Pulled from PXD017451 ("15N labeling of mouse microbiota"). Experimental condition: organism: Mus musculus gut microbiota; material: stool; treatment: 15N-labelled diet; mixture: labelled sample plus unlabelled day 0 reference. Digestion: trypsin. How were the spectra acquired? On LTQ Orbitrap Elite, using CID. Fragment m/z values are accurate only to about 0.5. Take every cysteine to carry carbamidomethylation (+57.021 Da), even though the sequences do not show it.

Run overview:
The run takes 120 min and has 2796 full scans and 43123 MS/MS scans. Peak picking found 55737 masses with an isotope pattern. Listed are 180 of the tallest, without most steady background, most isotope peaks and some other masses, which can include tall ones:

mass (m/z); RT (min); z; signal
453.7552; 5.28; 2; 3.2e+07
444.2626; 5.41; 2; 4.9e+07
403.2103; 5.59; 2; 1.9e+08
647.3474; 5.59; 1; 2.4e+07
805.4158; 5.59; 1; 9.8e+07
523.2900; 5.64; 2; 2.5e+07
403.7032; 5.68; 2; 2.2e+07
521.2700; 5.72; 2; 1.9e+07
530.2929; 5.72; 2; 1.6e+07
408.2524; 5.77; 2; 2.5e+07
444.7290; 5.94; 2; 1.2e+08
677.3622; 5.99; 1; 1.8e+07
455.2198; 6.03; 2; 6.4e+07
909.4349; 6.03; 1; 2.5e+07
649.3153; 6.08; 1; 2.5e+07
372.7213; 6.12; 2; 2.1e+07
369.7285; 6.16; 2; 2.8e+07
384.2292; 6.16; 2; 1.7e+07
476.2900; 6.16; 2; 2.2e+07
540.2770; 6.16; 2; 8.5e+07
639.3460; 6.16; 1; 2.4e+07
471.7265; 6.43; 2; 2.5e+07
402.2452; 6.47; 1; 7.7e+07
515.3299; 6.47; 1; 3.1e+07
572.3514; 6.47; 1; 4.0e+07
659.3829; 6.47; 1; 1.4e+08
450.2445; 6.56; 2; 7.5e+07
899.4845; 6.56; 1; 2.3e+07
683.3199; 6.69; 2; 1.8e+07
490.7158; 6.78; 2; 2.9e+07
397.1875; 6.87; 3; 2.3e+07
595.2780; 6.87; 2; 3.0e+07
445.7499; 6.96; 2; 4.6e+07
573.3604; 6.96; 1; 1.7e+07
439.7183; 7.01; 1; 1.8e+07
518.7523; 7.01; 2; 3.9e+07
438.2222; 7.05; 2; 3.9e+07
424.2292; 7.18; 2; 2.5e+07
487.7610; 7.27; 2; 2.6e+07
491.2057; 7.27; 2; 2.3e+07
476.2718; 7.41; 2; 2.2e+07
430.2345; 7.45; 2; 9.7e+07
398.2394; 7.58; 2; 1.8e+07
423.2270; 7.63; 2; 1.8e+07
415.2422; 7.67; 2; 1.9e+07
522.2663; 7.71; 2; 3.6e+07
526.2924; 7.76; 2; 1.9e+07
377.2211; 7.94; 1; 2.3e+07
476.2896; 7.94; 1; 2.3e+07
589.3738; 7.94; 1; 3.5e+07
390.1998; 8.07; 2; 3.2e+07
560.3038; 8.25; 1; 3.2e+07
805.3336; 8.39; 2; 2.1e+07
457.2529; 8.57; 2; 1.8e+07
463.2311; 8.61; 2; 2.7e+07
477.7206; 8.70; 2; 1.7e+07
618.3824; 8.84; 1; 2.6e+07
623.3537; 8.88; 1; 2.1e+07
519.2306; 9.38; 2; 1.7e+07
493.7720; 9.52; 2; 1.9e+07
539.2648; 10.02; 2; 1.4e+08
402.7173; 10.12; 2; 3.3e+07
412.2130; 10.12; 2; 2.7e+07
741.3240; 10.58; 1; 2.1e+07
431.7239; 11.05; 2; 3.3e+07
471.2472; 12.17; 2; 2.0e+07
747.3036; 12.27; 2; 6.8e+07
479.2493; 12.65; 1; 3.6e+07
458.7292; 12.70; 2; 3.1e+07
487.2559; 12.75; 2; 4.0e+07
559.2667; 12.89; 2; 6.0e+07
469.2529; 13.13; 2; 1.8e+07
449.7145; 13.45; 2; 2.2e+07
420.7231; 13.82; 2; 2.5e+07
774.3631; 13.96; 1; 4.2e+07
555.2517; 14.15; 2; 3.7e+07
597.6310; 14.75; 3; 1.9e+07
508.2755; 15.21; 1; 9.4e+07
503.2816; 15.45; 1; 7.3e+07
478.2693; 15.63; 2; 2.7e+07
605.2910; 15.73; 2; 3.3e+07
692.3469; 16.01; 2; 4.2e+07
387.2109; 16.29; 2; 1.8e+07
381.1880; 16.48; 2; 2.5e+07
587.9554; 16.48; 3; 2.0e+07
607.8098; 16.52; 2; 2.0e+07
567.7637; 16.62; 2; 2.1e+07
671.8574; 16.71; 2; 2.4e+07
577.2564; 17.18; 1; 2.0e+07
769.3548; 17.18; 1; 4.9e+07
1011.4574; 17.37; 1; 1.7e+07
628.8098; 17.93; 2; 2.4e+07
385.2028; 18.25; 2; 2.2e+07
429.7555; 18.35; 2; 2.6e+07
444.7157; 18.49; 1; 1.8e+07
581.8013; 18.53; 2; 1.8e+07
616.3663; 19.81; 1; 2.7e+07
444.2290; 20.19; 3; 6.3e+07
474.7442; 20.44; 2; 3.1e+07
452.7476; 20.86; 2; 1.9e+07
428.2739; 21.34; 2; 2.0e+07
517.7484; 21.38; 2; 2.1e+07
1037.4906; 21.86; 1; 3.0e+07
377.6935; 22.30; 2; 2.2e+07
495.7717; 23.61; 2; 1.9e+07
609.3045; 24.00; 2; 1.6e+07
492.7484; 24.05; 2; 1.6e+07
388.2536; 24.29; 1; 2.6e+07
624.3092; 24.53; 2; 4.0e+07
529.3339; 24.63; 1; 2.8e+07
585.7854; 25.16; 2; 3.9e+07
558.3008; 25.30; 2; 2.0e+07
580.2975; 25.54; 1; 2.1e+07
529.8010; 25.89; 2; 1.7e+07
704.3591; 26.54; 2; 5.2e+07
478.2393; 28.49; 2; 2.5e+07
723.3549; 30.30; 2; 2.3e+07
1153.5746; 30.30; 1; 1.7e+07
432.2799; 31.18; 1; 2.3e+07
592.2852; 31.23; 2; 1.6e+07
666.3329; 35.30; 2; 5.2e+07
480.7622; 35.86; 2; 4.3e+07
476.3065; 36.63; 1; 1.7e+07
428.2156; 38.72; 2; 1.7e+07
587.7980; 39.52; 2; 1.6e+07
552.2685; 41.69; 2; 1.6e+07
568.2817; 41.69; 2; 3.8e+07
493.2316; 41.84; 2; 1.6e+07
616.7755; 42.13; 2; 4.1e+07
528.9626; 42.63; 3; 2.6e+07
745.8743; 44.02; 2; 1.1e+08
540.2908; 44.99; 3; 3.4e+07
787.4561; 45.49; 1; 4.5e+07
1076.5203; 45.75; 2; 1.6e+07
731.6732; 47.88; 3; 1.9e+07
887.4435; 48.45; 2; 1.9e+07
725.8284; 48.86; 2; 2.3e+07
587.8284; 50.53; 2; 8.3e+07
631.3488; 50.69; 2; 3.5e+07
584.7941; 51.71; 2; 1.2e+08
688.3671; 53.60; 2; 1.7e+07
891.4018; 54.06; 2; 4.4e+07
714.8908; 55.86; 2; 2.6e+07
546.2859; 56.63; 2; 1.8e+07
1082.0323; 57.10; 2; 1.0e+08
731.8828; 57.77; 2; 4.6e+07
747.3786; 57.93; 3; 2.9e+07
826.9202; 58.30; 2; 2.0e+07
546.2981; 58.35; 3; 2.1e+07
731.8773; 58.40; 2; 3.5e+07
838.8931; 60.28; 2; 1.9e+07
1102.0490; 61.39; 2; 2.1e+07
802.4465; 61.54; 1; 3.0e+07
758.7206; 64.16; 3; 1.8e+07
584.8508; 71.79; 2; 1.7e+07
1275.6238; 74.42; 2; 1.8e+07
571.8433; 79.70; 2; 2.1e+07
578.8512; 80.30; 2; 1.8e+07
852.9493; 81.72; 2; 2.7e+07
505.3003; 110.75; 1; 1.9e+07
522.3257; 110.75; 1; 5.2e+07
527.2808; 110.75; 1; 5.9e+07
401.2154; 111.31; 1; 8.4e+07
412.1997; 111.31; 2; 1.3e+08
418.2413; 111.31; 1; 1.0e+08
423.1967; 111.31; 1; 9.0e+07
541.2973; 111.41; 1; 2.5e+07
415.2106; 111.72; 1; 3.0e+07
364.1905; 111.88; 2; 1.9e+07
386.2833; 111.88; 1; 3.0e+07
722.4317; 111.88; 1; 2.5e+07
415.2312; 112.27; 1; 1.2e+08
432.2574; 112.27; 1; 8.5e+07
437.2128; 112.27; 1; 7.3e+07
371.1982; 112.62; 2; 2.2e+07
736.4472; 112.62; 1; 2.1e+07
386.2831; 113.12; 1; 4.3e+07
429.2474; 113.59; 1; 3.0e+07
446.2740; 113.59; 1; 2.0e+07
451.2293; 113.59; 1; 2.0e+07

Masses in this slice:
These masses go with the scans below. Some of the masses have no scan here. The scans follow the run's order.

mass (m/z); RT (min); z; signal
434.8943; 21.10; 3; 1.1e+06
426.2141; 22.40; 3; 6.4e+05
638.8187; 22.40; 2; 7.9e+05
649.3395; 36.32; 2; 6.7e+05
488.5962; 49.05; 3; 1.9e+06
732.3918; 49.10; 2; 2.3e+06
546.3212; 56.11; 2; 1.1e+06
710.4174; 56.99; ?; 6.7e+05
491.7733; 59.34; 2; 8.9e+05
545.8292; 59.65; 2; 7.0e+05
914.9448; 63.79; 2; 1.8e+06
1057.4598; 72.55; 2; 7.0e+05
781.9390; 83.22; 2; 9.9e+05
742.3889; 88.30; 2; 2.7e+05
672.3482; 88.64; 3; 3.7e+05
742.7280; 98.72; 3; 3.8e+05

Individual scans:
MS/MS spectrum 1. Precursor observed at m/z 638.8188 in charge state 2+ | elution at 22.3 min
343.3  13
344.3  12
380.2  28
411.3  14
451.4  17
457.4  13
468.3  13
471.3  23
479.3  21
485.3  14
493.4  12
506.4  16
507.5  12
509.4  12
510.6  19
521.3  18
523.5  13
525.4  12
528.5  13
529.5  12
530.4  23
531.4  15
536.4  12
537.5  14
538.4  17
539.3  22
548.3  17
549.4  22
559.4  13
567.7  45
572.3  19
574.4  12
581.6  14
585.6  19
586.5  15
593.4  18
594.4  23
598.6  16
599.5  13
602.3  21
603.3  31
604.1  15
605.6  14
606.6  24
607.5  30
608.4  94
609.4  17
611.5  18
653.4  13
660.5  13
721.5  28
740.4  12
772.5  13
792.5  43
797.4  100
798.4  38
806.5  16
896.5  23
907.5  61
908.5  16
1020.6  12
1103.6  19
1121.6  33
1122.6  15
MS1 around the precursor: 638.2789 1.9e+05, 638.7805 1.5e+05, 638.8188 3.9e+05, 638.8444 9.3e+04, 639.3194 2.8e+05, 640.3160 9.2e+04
Peptide call: AANLDAIHDTVH
Confidence in the match: 0.99
Assignments:
y4: 471.3
y5: 608.4
y6: 721.5
y7: 792.5
y8: 907.5
y9: 1020.6
y10++: 567.7
y11++: 603.3
b5: 485.3
b8: 806.5
b11: 1121.6
b5-NH3: 468.3
b6-H2O: 538.4
b6-NH3: 539.3
b11-H2O: 1103.6
a5: 457.4
y5 iso1: 609.4
y8 iso1: 908.5
b11 iso1: 1122.6

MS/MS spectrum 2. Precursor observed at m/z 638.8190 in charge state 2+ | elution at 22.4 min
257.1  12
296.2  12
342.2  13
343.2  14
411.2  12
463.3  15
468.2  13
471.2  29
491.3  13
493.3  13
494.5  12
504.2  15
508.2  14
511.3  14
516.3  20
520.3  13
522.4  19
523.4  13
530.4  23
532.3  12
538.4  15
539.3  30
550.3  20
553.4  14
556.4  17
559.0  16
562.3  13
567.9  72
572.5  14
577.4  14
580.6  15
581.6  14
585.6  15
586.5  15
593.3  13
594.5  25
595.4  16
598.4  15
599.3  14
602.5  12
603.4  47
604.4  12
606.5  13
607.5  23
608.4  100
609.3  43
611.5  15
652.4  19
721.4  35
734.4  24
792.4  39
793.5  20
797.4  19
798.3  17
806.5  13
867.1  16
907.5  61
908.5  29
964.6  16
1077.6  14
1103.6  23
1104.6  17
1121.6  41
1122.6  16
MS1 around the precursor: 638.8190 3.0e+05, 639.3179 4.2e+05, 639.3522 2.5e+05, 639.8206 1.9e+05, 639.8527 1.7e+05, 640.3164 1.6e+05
Same precursor as scan 1 and at about the same time. Shared peaks include scan 1's b11, y4, y5, y6, y7, y8, y10++ and y11++.
Peptide call: AANLDAIHDTVH
Confidence in the match: 0.99
Assignments:
y4: 471.2
y5: 608.4
y6: 721.4
y7: 792.4
y8: 907.5
y10++: 567.9
y11++: 603.4
b3: 257.1
b6: 556.4
b8: 806.5
b11: 1121.6
b5-NH3: 468.2
b6-H2O: 538.4
b6-NH3: 539.3
b7-NH3: 652.4
b11-H2O: 1103.6
a4: 342.2
y5 iso1: 609.3
y7 iso1: 793.5
y8 iso1: 908.5
b11-H2O iso1: 1104.6
b11 iso1: 1122.6

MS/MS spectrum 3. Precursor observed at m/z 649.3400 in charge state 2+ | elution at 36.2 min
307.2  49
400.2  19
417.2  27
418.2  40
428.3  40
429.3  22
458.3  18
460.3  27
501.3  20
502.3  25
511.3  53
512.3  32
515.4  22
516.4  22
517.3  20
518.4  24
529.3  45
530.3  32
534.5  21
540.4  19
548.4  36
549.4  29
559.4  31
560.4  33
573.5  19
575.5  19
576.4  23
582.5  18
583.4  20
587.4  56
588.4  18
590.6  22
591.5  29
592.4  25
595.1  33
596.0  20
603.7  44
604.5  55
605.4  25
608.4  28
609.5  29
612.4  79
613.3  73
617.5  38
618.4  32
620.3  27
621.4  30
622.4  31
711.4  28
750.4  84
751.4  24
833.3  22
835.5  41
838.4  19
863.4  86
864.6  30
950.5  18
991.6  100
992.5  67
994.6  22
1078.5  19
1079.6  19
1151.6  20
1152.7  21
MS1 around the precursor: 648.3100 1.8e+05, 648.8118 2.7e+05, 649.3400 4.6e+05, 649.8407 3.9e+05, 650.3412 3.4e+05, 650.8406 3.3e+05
Peptide call: RFPSVYLQCK
Confidence in the match: 0.99
Assignments:
y2: 307.2
y4: 548.4
y5: 711.4
y8: 994.6
b5: 587.4
b6: 750.4
b7: 863.4
b8: 991.6
b9: 1151.6
b9++: 576.4
y3-H2O: 417.2
a4: 460.3
b5 iso1: 588.4
b6 iso1: 751.4
b7 iso1: 864.6
b8 iso1: 992.5

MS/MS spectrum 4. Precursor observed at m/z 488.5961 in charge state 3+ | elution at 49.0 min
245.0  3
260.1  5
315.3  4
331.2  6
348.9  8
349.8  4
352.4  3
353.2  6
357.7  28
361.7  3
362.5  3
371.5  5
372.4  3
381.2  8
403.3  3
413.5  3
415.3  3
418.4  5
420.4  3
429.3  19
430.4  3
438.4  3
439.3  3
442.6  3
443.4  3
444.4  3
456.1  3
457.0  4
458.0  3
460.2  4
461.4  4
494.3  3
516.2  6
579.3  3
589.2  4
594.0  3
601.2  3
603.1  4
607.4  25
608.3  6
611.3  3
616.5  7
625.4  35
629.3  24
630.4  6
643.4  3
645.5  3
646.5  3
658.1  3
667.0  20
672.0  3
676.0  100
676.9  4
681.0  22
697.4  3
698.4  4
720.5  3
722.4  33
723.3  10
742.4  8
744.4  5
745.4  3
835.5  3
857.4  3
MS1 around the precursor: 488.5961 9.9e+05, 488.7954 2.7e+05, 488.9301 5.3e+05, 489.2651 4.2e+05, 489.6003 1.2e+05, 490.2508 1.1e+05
Peptide call: LTREELDEFALK
Confidence in the match: 0.99
Assignments:
y2: 260.1
y3: 331.2
y5: 607.4
y6: 722.4
y6++: 361.7
y7: 835.5
y10++: 625.4
y11++: 676.0
b5: 629.3
b6: 742.4
b7: 857.4
b7++: 429.3
y11-H2O++: 667.0
b5-H2O: 611.3
y5 iso1: 608.3
b5 iso1: 630.4
y6 iso1: 723.3

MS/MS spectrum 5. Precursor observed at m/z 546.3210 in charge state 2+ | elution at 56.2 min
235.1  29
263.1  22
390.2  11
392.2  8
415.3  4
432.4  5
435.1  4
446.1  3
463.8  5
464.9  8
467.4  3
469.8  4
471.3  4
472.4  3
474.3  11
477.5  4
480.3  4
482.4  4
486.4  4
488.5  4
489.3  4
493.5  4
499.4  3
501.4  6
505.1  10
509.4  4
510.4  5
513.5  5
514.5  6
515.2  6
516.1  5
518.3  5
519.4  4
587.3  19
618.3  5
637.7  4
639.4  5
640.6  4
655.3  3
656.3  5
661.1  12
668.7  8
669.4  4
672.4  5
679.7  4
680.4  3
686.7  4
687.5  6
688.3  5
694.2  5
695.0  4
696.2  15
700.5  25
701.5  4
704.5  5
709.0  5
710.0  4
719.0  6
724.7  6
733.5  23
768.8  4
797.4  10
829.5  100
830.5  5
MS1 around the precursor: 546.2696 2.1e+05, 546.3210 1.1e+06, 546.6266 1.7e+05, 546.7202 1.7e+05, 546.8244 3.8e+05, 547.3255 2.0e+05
Peptide call: YVEILN(deam)IVK
Confidence in the match: 0.98
Assignments:
y4: 474.3
y5: 587.3
y6: 700.5
y7: 829.5
b2: 263.1
b3: 392.2
b4: 505.1
b5: 618.3
a2: 235.1
y6 iso1: 701.5
y7 iso1: 830.5

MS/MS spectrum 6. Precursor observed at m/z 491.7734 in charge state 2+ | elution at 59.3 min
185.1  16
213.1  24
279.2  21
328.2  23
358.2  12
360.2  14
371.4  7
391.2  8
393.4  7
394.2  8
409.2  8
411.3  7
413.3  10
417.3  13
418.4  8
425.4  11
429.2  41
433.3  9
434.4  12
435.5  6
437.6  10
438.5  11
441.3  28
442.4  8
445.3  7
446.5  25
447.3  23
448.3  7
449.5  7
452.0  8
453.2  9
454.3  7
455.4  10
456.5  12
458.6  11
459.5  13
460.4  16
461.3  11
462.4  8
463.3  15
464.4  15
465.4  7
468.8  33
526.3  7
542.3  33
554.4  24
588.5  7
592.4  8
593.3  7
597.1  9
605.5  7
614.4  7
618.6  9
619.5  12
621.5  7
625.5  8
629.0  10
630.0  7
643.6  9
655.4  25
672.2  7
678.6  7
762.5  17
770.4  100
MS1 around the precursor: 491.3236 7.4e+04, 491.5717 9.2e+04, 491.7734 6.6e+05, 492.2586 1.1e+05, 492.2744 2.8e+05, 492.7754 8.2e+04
Peptide call: VLDLIAHMA
Confidence in the match: 0.99
Assignments:
y3: 358.2
y4: 429.2
y5: 542.3
y6: 655.4
y7: 770.4
b2: 213.1
b3: 328.2
b4: 441.3
b5: 554.4
b6: 625.5
b7: 762.5
a2: 185.1

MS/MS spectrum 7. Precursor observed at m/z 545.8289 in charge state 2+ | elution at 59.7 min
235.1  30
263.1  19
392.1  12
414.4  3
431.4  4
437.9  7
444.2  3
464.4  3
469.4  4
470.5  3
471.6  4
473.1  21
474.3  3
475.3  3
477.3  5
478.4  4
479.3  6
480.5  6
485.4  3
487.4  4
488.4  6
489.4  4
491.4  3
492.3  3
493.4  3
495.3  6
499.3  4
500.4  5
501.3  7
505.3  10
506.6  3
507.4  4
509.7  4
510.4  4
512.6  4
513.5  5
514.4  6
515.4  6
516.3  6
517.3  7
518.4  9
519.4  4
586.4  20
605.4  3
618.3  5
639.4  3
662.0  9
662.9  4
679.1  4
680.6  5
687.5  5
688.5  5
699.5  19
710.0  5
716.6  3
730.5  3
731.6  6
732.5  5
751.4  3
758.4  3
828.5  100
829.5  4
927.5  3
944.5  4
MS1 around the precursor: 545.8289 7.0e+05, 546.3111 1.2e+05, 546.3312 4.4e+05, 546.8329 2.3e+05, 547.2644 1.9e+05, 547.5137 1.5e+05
Compared with scan 5, this peptide measures about 0.98 Da lighter. The peaks in common include scan 5's b2, b3, b4 and b5.
Peptide call: YVEILNIVK
Confidence in the match: 0.99
Assignments:
y4: 473.1
y5: 586.4
y6: 699.5
y7: 828.5
b2: 263.1
b3: 392.1
b4: 505.3
b5: 618.3
b8: 944.5
a2: 235.1
a4: 477.3
y4 iso1: 474.3
y7 iso1: 829.5

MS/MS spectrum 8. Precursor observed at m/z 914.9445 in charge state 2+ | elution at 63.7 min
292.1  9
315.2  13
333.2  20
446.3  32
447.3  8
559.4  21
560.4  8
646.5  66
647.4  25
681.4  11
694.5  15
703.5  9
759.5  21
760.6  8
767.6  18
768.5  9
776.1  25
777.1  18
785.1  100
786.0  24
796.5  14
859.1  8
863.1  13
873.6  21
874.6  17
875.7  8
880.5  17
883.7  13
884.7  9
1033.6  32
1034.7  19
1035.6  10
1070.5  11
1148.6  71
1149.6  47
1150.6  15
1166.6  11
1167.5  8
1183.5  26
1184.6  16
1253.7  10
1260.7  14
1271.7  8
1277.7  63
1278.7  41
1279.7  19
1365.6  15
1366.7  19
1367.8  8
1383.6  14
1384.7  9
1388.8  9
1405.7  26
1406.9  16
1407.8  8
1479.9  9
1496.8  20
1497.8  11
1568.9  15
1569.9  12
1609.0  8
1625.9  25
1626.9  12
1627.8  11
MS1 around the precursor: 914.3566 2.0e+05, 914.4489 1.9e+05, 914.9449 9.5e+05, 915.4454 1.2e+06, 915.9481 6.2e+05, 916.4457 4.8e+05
Peptide call: IFYQEDCNLSLLEGK
Confidence in the match: 0.99
Assignments:
y3: 333.2
y4: 446.3
y5: 559.4
y6: 646.5
y7: 759.5
y8: 873.6
y9: 1033.6
y10: 1148.6
y11: 1277.7
y12: 1405.7
y12++: 703.5
y13: 1568.9
y13++: 785.1
b5: 681.4
b6: 796.5
b8: 1070.5
b9: 1183.5
b11: 1383.6
b12: 1496.8
b13: 1625.9
y3-H2O: 315.2
b9-NH3: 1166.6
b10-NH3: 1253.7
b11-H2O: 1365.6
b11-NH3: 1366.7
b13-NH3: 1609.0
y4 iso1: 447.3
y5 iso1: 560.4
y6 iso1: 647.4
y7 iso1: 760.6
y9 iso1: 1034.7
y10 iso1: 1149.6
b9-NH3 iso1: 1167.5
b9 iso1: 1184.6
y11 iso1: 1278.7
b11-NH3 iso1: 1367.8
b11 iso1: 1384.7
y12 iso1: 1406.9
b12 iso1: 1497.8
y13 iso1: 1569.9
b13 iso1: 1626.9

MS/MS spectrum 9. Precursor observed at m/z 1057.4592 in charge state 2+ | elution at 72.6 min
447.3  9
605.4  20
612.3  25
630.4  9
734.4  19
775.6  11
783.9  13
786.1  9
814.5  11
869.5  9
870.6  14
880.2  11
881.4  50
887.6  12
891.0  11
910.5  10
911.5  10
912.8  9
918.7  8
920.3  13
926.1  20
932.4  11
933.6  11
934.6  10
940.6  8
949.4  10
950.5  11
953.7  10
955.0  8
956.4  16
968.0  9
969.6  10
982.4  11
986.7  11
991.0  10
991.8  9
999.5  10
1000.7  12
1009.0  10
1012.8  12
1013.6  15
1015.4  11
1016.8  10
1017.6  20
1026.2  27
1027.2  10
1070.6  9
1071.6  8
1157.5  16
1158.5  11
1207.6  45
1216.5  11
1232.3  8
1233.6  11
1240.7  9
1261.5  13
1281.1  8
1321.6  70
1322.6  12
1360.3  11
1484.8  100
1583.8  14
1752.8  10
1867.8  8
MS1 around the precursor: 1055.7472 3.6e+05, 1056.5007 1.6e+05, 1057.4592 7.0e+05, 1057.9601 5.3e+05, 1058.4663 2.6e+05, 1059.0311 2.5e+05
Peptide call: ETADNVYNYYFESAGGWK
Confidence in the match: 0.99
Assignments:
y4: 447.3
y6: 605.4
y7: 734.4
y8: 881.4
y10: 1207.6
y11: 1321.6
y12: 1484.8
y13: 1583.8
b6: 630.4
b9: 1070.6
b10: 1233.6
b6-H2O: 612.3
b10-NH3: 1216.5
y11 iso1: 1322.6

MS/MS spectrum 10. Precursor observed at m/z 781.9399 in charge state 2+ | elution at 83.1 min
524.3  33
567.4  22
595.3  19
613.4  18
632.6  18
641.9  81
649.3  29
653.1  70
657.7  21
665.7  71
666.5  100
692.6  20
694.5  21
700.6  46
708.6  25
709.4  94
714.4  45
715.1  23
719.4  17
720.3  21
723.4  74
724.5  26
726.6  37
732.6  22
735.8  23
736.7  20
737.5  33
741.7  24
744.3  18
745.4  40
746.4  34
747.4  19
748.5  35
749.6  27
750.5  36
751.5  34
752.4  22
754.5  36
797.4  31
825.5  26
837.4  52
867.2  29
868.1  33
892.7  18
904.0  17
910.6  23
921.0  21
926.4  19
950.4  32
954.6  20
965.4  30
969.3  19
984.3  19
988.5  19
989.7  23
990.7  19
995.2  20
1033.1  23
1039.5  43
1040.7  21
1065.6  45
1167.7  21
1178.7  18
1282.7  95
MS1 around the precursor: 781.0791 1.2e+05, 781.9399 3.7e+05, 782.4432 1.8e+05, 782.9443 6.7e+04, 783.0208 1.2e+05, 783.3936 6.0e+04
Peptide call: LTGLLDLALEKDYV
Confidence in the match: 0.99
Assignments:
y4: 524.3
y5: 653.1
y7: 837.4
y8: 950.4
y9: 1065.6
y10: 1178.7
b6: 613.4
b7: 726.6
b8: 797.4
b9: 910.6
b10: 1039.5
b11: 1167.7
b12: 1282.7
b6-H2O: 595.3

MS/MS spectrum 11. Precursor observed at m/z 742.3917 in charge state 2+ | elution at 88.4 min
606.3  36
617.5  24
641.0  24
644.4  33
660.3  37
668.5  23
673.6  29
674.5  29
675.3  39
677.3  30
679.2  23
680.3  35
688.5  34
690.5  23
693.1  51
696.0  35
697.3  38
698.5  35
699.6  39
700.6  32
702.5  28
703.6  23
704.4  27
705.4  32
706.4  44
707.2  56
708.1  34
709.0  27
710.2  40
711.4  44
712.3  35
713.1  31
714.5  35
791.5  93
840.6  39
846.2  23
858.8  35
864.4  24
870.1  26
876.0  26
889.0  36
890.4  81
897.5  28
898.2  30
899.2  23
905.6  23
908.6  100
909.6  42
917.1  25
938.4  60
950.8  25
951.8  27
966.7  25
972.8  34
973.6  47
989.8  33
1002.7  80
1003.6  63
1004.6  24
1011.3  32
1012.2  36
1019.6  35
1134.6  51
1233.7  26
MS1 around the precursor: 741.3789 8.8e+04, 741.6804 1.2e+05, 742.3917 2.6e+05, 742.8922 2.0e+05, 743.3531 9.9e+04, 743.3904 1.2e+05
Peptide call: SYVDEVFDLVVAK
Confidence in the match: 0.99
Assignments:
y6: 644.4
y7: 791.5
y8: 890.4
y9: 1019.6
y10: 1134.6
y11: 1233.7
y11++: 617.5

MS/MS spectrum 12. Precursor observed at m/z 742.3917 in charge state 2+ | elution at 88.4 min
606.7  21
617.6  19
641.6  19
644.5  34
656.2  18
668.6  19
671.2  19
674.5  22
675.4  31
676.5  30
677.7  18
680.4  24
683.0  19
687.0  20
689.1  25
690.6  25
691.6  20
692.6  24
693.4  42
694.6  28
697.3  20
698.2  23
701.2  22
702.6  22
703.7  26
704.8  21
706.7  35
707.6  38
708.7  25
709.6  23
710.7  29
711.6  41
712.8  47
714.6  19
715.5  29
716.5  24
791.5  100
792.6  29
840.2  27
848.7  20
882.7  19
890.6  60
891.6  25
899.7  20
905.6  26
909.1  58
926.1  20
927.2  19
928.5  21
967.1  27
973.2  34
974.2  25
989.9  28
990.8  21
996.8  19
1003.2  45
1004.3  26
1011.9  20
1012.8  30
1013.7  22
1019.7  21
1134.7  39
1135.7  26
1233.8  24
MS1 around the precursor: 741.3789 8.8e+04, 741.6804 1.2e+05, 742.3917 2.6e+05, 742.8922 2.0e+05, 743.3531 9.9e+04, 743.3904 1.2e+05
The same precursor as scan 11 and at about the same time. Recurring here: scan 11's y6, y7, y8, y9, y10, y11 and y11++.
Peptide call: SYVDEVFDLVVAK
Confidence in the match: 0.98
Assignments:
y6: 644.5
y7: 791.5
y8: 890.6
y9: 1019.7
y10: 1134.7
y11: 1233.8
y11++: 617.6
b6: 693.4
y7 iso1: 792.6
y8 iso1: 891.6
y10 iso1: 1135.7

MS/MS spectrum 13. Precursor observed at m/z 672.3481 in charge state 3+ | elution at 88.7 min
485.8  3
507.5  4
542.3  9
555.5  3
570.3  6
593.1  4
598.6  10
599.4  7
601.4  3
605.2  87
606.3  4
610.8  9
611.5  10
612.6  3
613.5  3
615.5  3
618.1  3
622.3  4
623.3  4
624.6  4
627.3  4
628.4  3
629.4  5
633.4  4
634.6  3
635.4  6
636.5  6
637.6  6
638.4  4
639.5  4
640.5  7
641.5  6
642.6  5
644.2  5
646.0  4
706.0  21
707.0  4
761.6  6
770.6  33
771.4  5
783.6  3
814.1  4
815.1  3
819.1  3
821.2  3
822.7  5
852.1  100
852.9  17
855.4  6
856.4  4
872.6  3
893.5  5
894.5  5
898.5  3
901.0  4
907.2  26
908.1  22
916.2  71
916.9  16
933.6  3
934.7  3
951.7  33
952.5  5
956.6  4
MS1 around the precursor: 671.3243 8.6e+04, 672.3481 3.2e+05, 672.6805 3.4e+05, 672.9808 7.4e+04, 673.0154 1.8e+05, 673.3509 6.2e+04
Peptide call: LAQYELTLLDWVEEHR
Confidence in the match: 0.99
Assignments:
y4: 570.3
y6: 855.4
y8++: 542.3
y9++: 598.6
y11++: 706.0
y12++: 770.6
y13++: 852.1
y14++: 916.2
y15++: 951.7
b5: 605.2
b5 iso1: 606.3
y6 iso1: 856.4

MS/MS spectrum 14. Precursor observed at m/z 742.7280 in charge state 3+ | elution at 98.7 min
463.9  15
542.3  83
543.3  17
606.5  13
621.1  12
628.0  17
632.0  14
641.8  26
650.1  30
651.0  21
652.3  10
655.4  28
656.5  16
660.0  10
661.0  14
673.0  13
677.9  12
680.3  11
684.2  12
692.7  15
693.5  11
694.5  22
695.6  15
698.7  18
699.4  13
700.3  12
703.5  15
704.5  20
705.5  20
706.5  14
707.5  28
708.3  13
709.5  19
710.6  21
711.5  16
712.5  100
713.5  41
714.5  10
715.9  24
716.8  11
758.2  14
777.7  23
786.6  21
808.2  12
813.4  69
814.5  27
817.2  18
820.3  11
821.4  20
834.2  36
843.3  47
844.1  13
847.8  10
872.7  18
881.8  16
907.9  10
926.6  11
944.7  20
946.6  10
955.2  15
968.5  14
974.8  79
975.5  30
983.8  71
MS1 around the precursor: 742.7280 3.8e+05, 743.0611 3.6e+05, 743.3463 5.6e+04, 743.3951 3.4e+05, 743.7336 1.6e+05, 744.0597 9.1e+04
Peptide call: FLGFEQVFKDAMTGLPIGGAK
Confidence in the match: 0.99
Assignments:
y6: 542.3
y7: 655.4
y8: 712.5
y9: 813.4
y14++: 703.5
y16++: 817.2
y17++: 881.8
y18++: 955.2
y19++: 983.8
b7: 821.4
b8: 968.5
b10++: 606.5
b11++: 641.8
b12++: 707.5
b14++: 786.6
b15++: 843.3
y6 iso1: 543.3
y8 iso1: 713.5
y9 iso1: 814.5

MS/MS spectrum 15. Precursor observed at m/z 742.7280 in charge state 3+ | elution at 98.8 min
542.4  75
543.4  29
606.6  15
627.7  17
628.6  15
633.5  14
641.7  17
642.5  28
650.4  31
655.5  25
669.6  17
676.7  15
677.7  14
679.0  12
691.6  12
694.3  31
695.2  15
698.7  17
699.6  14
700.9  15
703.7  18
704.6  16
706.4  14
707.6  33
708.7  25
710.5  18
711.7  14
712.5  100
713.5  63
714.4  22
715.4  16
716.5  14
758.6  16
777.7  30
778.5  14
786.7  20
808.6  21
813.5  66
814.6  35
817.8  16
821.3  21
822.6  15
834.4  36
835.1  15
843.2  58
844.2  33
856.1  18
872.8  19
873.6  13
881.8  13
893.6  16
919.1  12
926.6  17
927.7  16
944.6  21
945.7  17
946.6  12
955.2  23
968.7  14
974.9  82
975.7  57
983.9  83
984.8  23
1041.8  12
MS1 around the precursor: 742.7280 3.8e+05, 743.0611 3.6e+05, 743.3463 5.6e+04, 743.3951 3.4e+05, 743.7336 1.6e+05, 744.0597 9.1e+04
Same precursor as scan 14 and at about the same time. Shared peaks include scan 14's y6, y7, y8, y9, y14++, y17++, y18++ and y19++.
Peptide call: FLGFEQVFKDAMTGLPIGGAK
Confidence in the match: 0.99
Assignments:
y6: 542.4
y7: 655.5
y8: 712.5
y9: 813.5
y10: 944.6
y14++: 703.7
y17++: 881.8
y18++: 955.2
y19++: 983.9
b10++: 606.6
b12++: 707.6
b14++: 786.7
b15++: 843.2
y6 iso1: 543.4
y9 iso1: 814.6

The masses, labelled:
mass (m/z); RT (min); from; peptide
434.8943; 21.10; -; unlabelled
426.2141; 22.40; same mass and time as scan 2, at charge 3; AANLDAIHDTVH
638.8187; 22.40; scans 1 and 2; AANLDAIHDTVH
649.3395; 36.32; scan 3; RFPSVYLQCK
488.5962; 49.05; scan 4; LTREELDEFALK
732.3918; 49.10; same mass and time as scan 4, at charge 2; LTREELDEFALK
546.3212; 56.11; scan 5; YVEILN(deam)IVK
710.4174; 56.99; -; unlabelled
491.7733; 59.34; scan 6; VLDLIAHMA
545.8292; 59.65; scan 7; YVEILNIVK
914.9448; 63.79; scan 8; IFYQEDCNLSLLEGK
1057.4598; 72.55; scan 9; ETADNVYNYYFESAGGWK
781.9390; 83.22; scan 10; LTGLLDLALEKDYV
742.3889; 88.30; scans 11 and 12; SYVDEVFDLVVAK
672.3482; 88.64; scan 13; LAQYELTLLDWVEEHR
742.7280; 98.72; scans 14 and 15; FLGFEQVFKDAMTGLPIGGAK